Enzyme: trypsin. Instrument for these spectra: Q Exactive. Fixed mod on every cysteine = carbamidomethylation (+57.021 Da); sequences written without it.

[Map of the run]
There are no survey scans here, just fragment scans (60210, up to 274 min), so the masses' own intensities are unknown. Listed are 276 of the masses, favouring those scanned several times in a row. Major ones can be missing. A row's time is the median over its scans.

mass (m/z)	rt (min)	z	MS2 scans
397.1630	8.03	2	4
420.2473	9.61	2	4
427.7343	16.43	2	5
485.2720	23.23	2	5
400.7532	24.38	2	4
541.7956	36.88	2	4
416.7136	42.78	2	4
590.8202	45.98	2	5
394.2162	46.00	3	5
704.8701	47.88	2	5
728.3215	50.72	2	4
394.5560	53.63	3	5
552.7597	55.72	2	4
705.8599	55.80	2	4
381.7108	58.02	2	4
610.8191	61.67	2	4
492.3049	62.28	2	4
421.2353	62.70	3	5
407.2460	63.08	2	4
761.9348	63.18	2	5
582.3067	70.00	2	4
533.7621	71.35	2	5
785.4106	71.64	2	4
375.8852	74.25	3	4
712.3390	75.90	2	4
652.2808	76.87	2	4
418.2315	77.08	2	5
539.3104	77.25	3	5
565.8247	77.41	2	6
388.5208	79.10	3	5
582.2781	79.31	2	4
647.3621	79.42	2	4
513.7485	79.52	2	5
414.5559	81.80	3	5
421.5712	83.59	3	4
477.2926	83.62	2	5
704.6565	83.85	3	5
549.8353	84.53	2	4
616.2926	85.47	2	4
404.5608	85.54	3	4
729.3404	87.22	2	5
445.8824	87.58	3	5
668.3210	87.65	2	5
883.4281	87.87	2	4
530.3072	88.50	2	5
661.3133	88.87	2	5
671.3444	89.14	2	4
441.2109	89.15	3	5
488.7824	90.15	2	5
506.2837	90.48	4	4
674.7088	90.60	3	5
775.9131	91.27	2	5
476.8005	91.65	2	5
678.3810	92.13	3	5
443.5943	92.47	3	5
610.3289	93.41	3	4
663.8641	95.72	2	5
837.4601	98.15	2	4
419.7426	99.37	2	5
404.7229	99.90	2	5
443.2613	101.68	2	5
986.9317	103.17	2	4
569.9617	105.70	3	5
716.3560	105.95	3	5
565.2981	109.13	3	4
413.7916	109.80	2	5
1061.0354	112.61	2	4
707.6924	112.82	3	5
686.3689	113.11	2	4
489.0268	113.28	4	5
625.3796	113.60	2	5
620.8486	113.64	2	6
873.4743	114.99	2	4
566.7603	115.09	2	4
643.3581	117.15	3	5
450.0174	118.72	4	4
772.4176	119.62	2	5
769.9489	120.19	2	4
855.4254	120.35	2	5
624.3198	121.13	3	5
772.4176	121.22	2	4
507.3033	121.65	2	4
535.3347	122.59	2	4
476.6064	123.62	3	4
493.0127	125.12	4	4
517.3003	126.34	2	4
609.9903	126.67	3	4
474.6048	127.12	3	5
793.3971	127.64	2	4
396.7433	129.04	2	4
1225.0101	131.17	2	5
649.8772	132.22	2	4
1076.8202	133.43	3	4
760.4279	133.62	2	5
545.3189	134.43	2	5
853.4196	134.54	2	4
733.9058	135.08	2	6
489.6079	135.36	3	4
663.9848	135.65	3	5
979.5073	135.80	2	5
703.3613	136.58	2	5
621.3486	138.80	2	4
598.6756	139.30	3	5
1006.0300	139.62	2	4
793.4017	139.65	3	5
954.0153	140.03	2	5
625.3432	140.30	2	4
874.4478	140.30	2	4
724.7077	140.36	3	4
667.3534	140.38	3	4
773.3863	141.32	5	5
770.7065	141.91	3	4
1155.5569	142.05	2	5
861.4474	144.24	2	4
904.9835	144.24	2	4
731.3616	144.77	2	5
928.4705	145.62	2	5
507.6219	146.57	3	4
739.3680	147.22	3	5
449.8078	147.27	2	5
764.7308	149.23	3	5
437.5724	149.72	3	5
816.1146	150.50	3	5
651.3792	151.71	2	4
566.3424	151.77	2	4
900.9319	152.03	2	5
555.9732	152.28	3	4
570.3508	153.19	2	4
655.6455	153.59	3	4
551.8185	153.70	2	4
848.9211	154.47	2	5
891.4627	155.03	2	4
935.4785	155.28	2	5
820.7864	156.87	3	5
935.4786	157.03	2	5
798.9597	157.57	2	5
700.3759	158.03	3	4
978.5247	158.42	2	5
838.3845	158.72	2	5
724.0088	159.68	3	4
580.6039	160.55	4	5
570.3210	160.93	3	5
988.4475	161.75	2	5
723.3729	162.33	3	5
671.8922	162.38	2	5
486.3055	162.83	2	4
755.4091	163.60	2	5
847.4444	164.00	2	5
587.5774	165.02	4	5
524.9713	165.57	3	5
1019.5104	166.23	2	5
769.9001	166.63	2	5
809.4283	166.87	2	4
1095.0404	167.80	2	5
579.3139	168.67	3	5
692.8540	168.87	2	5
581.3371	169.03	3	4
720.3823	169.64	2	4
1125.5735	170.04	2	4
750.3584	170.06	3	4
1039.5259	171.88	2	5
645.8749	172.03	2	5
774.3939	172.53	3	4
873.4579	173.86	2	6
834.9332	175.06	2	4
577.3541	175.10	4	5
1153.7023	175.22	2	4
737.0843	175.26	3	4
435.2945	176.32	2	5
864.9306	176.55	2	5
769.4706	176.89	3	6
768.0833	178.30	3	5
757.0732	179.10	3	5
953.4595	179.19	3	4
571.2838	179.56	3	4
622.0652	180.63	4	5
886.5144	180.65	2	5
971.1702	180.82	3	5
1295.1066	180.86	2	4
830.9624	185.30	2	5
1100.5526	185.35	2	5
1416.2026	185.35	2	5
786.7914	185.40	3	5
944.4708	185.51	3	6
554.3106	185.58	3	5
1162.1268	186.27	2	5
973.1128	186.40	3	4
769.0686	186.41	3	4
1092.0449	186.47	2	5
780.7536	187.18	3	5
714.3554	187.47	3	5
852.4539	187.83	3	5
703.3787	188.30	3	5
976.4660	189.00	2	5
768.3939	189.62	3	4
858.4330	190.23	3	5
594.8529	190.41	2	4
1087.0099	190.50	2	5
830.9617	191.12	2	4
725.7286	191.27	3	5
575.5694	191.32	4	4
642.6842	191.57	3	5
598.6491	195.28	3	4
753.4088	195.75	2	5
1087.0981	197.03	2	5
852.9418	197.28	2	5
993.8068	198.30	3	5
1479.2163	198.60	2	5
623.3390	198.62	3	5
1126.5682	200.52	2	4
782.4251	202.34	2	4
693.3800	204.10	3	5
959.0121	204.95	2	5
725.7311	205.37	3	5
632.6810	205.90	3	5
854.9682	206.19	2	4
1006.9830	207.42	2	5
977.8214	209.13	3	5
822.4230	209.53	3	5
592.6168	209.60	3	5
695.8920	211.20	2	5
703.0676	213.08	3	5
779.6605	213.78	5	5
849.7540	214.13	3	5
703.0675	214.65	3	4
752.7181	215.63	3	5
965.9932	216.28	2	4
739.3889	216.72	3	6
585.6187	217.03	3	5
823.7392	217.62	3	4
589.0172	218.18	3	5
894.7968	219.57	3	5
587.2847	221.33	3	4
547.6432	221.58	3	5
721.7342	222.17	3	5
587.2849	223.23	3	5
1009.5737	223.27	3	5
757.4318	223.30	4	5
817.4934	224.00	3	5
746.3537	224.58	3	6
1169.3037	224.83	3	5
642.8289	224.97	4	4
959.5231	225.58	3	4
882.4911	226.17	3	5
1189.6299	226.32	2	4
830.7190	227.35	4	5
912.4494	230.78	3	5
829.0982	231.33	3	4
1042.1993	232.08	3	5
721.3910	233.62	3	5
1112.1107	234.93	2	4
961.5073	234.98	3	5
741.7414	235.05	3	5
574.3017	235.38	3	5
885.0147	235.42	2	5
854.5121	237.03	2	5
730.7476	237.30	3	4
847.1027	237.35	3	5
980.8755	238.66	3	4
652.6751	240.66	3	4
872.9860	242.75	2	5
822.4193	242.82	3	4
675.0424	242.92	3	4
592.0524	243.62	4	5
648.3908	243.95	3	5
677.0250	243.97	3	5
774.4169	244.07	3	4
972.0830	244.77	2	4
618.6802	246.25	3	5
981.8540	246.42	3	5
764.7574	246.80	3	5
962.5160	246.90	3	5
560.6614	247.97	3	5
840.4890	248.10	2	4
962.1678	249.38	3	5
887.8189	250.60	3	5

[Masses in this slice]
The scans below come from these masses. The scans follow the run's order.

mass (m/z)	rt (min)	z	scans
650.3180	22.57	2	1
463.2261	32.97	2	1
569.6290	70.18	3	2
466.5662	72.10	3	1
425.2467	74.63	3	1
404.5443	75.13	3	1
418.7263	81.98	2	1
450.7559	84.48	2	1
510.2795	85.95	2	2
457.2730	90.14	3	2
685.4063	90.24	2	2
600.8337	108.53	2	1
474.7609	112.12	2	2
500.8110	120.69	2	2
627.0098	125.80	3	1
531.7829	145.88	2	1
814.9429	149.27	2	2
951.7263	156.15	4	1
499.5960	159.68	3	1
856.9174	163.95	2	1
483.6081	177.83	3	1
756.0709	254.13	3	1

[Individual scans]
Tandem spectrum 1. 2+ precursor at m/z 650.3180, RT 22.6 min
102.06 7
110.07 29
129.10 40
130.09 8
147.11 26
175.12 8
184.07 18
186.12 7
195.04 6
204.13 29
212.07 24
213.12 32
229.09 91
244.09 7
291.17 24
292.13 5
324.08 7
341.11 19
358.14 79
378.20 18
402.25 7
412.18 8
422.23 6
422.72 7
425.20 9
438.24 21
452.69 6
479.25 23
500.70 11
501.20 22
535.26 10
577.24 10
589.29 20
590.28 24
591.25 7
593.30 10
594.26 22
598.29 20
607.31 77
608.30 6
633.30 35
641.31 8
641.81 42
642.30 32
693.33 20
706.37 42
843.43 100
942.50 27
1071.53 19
Putative peptide: not identified

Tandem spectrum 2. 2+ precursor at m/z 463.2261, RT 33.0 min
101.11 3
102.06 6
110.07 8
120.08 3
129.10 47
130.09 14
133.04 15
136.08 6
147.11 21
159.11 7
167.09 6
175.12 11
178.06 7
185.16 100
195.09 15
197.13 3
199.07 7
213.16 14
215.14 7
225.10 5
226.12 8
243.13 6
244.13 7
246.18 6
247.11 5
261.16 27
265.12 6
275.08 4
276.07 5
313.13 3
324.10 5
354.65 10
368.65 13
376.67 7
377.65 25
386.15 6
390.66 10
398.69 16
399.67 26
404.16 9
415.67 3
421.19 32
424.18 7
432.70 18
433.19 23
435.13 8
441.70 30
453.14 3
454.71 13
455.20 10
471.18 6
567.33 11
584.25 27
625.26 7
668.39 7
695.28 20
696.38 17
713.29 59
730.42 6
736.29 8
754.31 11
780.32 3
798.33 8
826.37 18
Putative peptide: VIEYCNK
ID confidence: secure
Fragment ions:
101.11: immonium K
102.06: immonium E
129.10: y1-H2O
130.09: y1-NH3
133.04: immonium C(cam)
136.08: immonium Y
147.11: y1
185.16: a2
213.16: b2
215.14: int. IE-CO
243.13: int. IE
244.13: y2-NH3
261.16: y2
324.10: int. YC
404.16: y3-NH3
421.19: y3
435.13: int. EYC-H2O
453.14: int. EYC
454.71: precursor-NH3(2+)
584.25: y4
695.28: y5-H2O
713.29: y5
826.37: y6

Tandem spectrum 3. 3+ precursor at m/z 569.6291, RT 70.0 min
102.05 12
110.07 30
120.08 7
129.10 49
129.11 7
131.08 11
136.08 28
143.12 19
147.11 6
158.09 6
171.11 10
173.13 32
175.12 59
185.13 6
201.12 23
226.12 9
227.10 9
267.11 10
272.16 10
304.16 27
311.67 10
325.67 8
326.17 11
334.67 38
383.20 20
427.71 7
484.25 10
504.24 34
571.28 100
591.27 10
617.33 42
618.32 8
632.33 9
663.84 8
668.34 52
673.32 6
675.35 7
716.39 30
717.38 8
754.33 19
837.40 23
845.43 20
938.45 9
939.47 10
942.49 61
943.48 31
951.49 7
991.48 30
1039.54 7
Putative peptide: unassigned

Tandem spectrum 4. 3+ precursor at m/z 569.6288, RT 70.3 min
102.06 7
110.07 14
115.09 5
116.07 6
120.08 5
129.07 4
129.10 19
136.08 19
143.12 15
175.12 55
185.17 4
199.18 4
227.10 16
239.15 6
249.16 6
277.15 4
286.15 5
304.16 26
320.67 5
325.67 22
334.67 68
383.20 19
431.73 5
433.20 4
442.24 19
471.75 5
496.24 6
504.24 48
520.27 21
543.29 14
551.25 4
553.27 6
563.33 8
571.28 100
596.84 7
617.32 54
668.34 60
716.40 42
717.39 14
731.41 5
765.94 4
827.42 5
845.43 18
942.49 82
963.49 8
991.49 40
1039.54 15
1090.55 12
Putative peptide: unidentified

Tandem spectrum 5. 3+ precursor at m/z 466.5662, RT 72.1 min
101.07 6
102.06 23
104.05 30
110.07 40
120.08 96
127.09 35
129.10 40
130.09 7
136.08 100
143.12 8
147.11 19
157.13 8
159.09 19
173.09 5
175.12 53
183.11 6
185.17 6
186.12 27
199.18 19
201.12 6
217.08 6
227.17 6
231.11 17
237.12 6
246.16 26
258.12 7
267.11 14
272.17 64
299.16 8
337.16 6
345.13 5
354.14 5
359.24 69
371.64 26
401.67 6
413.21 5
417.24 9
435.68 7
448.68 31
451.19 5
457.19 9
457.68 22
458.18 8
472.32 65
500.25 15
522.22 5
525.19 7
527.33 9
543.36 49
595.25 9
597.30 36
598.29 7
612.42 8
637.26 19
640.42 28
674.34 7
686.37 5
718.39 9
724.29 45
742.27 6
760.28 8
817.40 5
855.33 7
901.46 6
Putative peptide: AQHEEEMALLAR
ID confidence: secure
Fragment ions:
101.07: immonium Q
102.06: immonium E
104.05: immonium M
110.07: immonium H
175.12: y1
246.16: y2
337.16: b3
359.24: y3
472.32: y4
525.19: int. HEEE
543.36: y5
595.25: b5
724.29: b6
855.33: b7

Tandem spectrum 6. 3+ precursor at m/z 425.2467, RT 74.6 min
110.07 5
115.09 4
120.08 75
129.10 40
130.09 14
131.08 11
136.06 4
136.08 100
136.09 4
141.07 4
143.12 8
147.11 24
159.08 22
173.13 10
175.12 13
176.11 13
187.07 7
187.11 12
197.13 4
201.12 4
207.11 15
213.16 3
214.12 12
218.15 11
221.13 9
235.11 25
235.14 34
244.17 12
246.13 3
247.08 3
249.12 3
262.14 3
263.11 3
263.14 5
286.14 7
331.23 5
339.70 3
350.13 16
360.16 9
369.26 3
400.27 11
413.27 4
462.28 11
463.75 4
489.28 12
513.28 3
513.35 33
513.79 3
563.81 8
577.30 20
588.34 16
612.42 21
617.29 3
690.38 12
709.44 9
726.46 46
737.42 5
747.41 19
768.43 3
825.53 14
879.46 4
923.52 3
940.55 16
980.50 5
Putative peptide: VYADVNVLRPK
ID confidence: secure
Fragment ions:
129.10: y1-H2O
130.09: y1-NH3
136.08: immonium Y
147.11: y1
187.07: int. AD
207.11: int. YA-CO
213.16: int. VL
214.12: int. VN
235.11: int. YA
235.14: a2
244.17: y2
263.14: b2
286.14: int. ADV
350.13: int. YAD
369.26: int. VLR
400.27: y3
413.27: y7(2+)
513.35: y4
612.42: y5
709.44: y6-NH3
726.46: y6
825.53: y7
923.52: y8-NH3
940.55: y8
Probably mixed in: TGLDMLAK (2+), giving b2 159.08, y2 218.15, y3 331.23, y4 462.28, y5 577.30, y6 690.38, y7 747.41

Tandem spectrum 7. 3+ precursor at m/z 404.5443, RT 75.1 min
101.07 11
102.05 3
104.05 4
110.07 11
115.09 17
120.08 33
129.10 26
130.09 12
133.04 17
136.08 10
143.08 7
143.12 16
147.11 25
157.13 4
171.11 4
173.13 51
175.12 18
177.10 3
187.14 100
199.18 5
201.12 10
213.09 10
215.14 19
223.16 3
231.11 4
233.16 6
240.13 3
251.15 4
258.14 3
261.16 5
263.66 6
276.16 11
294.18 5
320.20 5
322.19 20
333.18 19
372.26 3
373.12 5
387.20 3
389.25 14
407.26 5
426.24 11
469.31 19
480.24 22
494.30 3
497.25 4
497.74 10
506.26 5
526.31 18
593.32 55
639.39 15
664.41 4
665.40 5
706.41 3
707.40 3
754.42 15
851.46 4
Putative peptide: SLCPDLHITR
ID confidence: secure
Fragment ions:
110.07: immonium H
133.04: immonium C(cam)
173.13: a2
175.12: y1
201.12: b2
263.66: y4(2+)
276.16: y2
320.20: y5(2+)
373.12: int. CPD
389.25: y3
426.24: y7(2+)
497.25: y8-H2O(2+)
497.74: y8-NH3(2+)
526.31: y4
639.39: y5
754.42: y6
851.46: y7

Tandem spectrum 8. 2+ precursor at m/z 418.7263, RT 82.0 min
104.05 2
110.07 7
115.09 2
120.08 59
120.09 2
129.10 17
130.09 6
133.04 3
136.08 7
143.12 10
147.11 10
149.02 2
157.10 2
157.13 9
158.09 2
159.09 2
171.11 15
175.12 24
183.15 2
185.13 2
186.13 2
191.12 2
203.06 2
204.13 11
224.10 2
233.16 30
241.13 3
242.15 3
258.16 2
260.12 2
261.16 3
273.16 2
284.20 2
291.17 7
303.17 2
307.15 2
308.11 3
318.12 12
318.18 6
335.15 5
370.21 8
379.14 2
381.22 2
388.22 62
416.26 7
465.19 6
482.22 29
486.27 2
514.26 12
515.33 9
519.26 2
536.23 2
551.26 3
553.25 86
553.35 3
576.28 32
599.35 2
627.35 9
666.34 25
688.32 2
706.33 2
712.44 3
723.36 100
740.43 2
Putative peptide: LGIAFCR
ID confidence: secure
Fragment ions:
120.08: immonium F
133.04: immonium C(cam)
143.12: a2
157.13: int. IA-CO
158.09: y1-NH3
171.11: b2
175.12: y1
185.13: int. IA
242.15: int. GIA
284.20: b3
308.11: int. FC
318.12: y2-NH3
335.15: y2
379.14: int. AFC
465.19: y3-NH3
482.22: y3
536.23: y4-NH3
553.25: y4
666.34: y5
706.33: y6-NH3
723.36: y6

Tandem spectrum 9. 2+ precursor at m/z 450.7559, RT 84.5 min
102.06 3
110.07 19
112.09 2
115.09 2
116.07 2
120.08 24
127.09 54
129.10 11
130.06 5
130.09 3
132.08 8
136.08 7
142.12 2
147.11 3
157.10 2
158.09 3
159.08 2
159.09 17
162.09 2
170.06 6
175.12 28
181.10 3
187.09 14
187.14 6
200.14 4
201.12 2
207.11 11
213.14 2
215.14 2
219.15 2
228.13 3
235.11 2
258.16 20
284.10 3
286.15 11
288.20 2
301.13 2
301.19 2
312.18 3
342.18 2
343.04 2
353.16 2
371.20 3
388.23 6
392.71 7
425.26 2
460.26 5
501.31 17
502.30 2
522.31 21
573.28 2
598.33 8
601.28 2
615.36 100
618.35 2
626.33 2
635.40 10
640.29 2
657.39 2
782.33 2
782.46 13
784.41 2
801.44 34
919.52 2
Putative peptide: VWNINVR
ID confidence: probable
Fragment ions:
112.09: immonium R-NH3
158.09: y1-NH3
159.09: immonium W
175.12: y1
200.14: int. NI-CO
228.13: int. NI
258.16: a2
286.15: b2
301.13: int. WN
342.18: int. NIN
371.20: y3-NH3
388.23: y3
392.71: y6-NH3(2+)
501.31: y4
598.33: y5-NH3
615.36: y5
784.41: y6-NH3
801.44: y6

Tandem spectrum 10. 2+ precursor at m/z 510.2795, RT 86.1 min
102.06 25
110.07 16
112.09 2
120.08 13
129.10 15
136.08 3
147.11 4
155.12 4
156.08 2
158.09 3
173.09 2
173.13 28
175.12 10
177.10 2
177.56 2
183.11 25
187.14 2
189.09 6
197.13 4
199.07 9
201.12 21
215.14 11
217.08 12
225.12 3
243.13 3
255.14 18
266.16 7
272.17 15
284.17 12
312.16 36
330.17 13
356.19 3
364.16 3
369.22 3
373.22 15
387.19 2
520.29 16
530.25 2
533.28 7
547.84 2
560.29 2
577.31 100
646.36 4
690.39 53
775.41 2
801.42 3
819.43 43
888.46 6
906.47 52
Putative peptide: LSELGFTPR
ID confidence: secure
Fragment ions:
102.06: immonium E
112.09: immonium R-NH3
120.08: immonium F
158.09: y1-NH3
173.13: a2
175.12: y1
183.11: b2-H2O
189.09: int. SE-CO
199.07: int. SE-H2O
201.12: b2
215.14: int. EL-CO
217.08: int. SE
225.12: int. EL-H2O
243.13: int. EL
255.14: y2-NH3
272.17: y2
312.16: b3-H2O
330.17: b3
356.19: y3-NH3
373.22: y3
520.29: y4
560.29: y5-NH3
577.31: y5
690.39: y6
801.42: y7-H2O
819.43: y7
888.46: y8-H2O
906.47: y8

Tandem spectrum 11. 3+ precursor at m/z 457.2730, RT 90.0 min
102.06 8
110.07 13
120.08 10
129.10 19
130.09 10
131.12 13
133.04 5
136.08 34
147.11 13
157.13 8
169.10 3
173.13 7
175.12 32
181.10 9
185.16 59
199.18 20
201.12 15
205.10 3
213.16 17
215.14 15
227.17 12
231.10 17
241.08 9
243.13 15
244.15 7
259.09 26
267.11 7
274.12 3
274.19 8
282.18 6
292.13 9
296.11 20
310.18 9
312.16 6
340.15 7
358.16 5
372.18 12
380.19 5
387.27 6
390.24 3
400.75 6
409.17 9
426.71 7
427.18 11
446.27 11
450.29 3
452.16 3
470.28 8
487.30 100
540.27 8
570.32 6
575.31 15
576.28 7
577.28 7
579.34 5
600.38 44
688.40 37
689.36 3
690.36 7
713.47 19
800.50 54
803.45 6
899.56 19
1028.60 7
Putative peptide: VLEEVSILPSKR
ID confidence: secure
Fragment ions:
102.06: immonium E
173.13: int. SI-CO
175.12: y1
185.16: a2
199.18: int. IL-CO
201.12: int. SI
213.16: b2
215.14: int. LE-CO
227.17: int. IL
231.10: int. EE-CO
241.08: int. EE-H2O
243.13: int. LE
244.15: y4(2+)
259.09: int. EE
340.15: int. EEV-H2O
358.16: int. EEV
372.18: int. LEE
390.24: y3
400.75: y7(2+)
450.29: y8(2+)
470.28: y4-NH3
487.30: y4
600.38: y5
713.47: y6
800.50: y7
899.56: y8
1028.60: y9

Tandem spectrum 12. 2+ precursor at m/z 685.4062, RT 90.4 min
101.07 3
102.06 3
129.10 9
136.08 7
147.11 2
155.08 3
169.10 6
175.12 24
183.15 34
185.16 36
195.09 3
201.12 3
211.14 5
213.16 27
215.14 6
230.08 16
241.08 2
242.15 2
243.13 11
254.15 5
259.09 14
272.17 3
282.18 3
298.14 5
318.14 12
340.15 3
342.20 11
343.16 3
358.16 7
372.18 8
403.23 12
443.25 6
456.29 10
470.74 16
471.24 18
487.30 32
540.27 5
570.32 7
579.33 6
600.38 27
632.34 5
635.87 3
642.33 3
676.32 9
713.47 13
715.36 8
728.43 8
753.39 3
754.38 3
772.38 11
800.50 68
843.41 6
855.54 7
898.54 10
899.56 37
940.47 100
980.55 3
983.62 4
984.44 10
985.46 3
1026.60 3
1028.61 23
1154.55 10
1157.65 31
Same neutral mass as scan 11, in a different charge state and at about the same time. Recurring here: that scan's b2, y1, y4, y5, y6, y7, y8 and y9.
Putative peptide: VLEEVSILPSKR
ID confidence: secure
Fragment ions:
102.06: immonium E
175.12: y1
183.15: int. LP-CO
185.16: a2
201.12: int. SI
211.14: int. LP
213.16: b2
215.14: int. LE-CO
241.08: int. EE-H2O
243.13: int. LE
259.09: int. EE
340.15: int. EEV-H2O
342.20: b3
358.16: int. EEV
372.18: int. LEE
443.25: a4
471.24: b4
487.30: y4
570.32: b5
579.33: y10(2+)
600.38: y5
635.87: y11(2+)
713.47: y6
800.50: y7
899.56: y8
1028.61: y9
1157.65: y10

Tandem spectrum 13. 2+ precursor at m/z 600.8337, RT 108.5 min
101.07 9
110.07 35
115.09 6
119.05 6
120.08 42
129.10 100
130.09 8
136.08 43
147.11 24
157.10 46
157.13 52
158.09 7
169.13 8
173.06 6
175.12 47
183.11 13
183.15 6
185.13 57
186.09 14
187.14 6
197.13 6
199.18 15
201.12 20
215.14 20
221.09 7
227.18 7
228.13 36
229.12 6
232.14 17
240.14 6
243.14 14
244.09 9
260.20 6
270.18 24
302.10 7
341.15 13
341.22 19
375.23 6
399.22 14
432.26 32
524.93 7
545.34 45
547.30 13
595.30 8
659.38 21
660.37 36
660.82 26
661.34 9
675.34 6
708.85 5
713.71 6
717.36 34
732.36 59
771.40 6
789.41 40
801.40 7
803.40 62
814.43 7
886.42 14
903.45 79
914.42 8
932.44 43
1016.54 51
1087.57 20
Putative peptide: LALNEDLSIGR
ID confidence: secure
Fragment ions:
157.13: a2
158.09: y1-NH3
175.12: y1
185.13: b2
232.14: y2
432.26: y4
545.34: y5
660.37: y6
771.40: y7-H2O
789.41: y7
886.42: y8-NH3
903.45: y8
1016.54: y9
1087.57: y10

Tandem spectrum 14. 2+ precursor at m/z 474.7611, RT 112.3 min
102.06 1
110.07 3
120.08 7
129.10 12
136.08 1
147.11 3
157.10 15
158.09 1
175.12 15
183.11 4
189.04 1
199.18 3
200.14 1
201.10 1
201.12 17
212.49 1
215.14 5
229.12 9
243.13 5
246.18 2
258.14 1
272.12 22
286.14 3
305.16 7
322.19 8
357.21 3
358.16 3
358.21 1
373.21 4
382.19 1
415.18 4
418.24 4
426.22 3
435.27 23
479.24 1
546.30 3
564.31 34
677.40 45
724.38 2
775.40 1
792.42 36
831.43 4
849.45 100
Putative peptide: VGDLELFR
ID confidence: secure
Fragment ions:
102.06: immonium E
120.08: immonium F
129.10: a2
157.10: b2
158.09: y1-NH3
175.12: y1
201.12: int. DL-CO
215.14: int. LE-CO
229.12: int. DL
243.13: int. LE
272.12: b3
286.14: int. GDL
305.16: y2-NH3
322.19: y2
358.16: int. DLE
415.18: int. GDLE
418.24: y3-NH3
435.27: y3
546.30: y4-H2O
564.31: y4
677.40: y5
775.40: y6-NH3
792.42: y6
831.43: y7-H2O
849.45: y7

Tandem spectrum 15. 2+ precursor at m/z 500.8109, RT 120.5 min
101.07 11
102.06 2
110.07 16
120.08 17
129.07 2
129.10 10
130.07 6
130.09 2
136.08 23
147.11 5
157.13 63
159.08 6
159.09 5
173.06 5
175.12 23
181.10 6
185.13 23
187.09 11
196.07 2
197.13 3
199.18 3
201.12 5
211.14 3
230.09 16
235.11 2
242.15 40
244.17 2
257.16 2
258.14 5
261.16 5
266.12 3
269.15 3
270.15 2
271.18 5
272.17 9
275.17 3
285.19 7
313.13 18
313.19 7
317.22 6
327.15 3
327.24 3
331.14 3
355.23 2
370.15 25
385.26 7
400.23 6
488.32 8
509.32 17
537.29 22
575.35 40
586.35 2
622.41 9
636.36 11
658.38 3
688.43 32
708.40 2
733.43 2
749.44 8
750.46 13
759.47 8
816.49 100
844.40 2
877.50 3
Putative peptide: ALGAISSLIR
ID confidence: probable
Alternatives: ALGALSSLIR (outside chance)
Leucine and isoleucine cannot be told apart here.
Fragment ions, taking the likeliest candidate:
101.07: int. GA-CO
129.07: int. GA
157.13: a2
175.12: y1
185.13: b2
201.12: int. IS
242.15: b3
271.18: y2-NH3
285.19: a4
313.19: b4
355.23: int. LGAI
488.32: y4
575.35: y5
688.43: y6
759.47: y7
816.49: y8

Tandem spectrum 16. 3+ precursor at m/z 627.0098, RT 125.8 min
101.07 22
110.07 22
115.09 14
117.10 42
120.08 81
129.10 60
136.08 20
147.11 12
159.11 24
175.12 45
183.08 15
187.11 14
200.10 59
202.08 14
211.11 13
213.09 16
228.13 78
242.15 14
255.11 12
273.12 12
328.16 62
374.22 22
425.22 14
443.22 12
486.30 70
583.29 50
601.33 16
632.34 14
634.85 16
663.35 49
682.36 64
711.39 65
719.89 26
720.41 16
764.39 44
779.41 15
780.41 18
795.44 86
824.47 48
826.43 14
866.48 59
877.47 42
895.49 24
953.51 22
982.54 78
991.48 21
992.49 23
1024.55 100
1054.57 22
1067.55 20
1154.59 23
Putative peptide: AQQLLGGSAASALSHLAQR
ID confidence: secure
Fragment ions:
101.07: immonium Q
110.07: immonium H
175.12: y1
183.08: b2-NH3
200.10: b2
202.08: int. GGS
228.13: int. LGG
273.12: int. GGSA
328.16: b3
374.22: y3
634.85: y13(2+)
663.35: y14(2+)
711.39: y6
719.89: y15(2+)
780.41: b17-NH3(2+)
824.47: y7
982.54: y9

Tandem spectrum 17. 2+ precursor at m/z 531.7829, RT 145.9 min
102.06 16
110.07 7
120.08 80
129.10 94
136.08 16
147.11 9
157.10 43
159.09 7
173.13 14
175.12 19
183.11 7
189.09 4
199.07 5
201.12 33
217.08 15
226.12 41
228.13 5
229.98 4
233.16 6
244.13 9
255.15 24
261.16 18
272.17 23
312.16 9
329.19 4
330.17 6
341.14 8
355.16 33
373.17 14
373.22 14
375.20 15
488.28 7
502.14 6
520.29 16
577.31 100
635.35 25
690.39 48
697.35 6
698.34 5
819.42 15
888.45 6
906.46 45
Against scan 10, this peptide measures about 43.01 Da heavier. The peaks in common include that scan's y1, y2, y3, y4, y5, y6, y7 and y8. Shifted by that mass: scan 10's b2 to 244.13, b3 to 373.17.
Putative peptide: (carb)-LSELGFTPR
ID confidence: probable
Fragment ions:
102.06: immonium E
120.08: immonium F
129.10: a1
157.10: b1
175.12: y1
189.09: int. SE-CO
199.07: int. SE-H2O
217.08: int. SE
226.12: b2-H2O
244.13: b2
255.15: y2-NH3
272.17: y2
355.16: b3-H2O
373.17: b3
373.22: y3
520.29: y4
577.31: y5
690.39: y6
819.42: y7
888.45: b8
906.46: y8

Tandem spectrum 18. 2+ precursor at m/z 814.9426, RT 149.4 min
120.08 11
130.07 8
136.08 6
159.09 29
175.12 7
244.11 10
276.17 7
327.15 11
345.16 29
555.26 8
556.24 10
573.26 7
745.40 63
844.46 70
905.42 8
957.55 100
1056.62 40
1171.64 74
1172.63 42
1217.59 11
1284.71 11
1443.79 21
Putative peptide: WGTIDVLVNNAGITR
ID confidence: secure
Fragment ions:
159.09: immonium W
175.12: y1
244.11: b2
276.17: y2
327.15: b3-H2O
345.16: b3
555.26: b5-H2O
573.26: b5
745.40: y7
844.46: y8
957.55: y9
1056.62: y10
1171.64: y11

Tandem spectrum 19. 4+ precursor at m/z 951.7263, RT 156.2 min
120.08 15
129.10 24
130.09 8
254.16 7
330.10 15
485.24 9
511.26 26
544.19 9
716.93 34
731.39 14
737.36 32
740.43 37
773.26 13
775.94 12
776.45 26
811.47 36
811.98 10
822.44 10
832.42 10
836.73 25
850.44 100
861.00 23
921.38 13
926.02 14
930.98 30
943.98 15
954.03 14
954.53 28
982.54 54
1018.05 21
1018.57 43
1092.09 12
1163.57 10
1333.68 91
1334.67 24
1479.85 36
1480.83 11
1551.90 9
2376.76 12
Putative peptide: not identified

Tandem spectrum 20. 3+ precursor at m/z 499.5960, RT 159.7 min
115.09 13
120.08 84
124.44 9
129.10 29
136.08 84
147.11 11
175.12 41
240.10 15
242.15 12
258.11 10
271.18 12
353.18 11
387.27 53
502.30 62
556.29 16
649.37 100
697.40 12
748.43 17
Putative peptide: EQIQSYVFDVIR
ID confidence: secure
Fragment ions:
120.08: immonium F
136.08: immonium Y
175.12: y1
240.10: b2-H2O
242.15: int. QI
258.11: b2
271.18: y2-NH3
353.18: b3-H2O
387.27: y3
502.30: y4
649.37: y5
748.43: y6

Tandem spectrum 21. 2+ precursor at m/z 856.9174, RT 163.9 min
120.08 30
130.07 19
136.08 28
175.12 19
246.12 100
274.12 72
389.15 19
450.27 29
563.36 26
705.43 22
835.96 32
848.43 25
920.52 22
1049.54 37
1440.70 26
Putative peptide: SWDQFETNAALFGVK
ID confidence: secure
Fragment ions:
120.08: immonium F
246.12: a2
274.12: b2
389.15: b3
450.27: y4
563.36: y5
705.43: y7
920.52: y9
1049.54: y10

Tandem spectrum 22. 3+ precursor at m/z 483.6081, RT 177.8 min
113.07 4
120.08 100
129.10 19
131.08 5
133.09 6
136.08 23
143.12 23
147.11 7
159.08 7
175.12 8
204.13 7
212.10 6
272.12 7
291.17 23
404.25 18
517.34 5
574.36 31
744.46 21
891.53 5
Putative peptide: ASASAVAFGLGLLSGK
ID confidence: secure
Fragment ions:
120.08: immonium F
129.10: y1-H2O
131.08: a2
147.11: y1
159.08: b2
204.13: y2
212.10: b3-H2O
291.17: y3
404.25: y4
517.34: y5
574.36: y6
744.46: y8
891.53: y9

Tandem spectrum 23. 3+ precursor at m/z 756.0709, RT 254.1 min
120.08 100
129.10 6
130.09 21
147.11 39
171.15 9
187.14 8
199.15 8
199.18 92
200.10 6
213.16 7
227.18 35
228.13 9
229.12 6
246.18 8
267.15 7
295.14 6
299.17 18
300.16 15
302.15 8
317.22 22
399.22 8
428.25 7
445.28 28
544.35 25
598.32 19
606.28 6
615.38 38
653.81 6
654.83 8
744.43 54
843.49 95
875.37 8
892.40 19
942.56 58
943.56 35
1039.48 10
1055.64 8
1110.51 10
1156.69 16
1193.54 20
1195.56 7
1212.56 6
Putative peptide: LINSDSDFFANLVVDAVQAVK with an M+1 precursor
ID confidence: probable
Fragment ions:
120.08: immonium F
129.10: y1-H2O
130.09: y1-NH3
147.11: y1
171.15: int. VV-CO
199.15: int. VV
199.18: a2
200.10: int. QA
213.16: int. LV
227.18: b2
228.13: int. IN
246.18: y2
267.15: int. FF-CO
295.14: int. FF
299.17: int. ANL
317.22: y3
428.25: b4
445.28: y4
544.35: y5
615.38: y6
875.37: b8-NH3
892.40: b8
1039.48: b9
1110.51: b10

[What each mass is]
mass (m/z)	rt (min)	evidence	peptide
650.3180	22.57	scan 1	not assigned
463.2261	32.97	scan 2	VIEYCNK
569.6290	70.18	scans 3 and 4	not assigned
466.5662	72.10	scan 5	AQHEEEMALLAR
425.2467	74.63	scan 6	VYADVNVLRPK
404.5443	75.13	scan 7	SLCPDLHITR
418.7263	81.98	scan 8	LGIAFCR
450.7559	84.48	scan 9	VWNINVR
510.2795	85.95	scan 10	LSELGFTPR
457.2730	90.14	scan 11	VLEEVSILPSKR
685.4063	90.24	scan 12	VLEEVSILPSKR
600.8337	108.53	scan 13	LALNEDLSIGR
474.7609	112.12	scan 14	VGDLELFR
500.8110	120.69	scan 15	ALGAISSLIR
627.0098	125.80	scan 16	AQQLLGGSAASALSHLAQR
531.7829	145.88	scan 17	(carb)-LSELGFTPR
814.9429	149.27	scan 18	WGTIDVLVNNAGITR
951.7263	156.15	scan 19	not assigned
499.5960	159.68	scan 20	EQIQSYVFDVIR
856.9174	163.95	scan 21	SWDQFETNAALFGVK
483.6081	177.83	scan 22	ASASAVAFGLGLLSGK
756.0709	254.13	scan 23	LINSDSDFFANLVVDAVQAVK with an M+1 precursor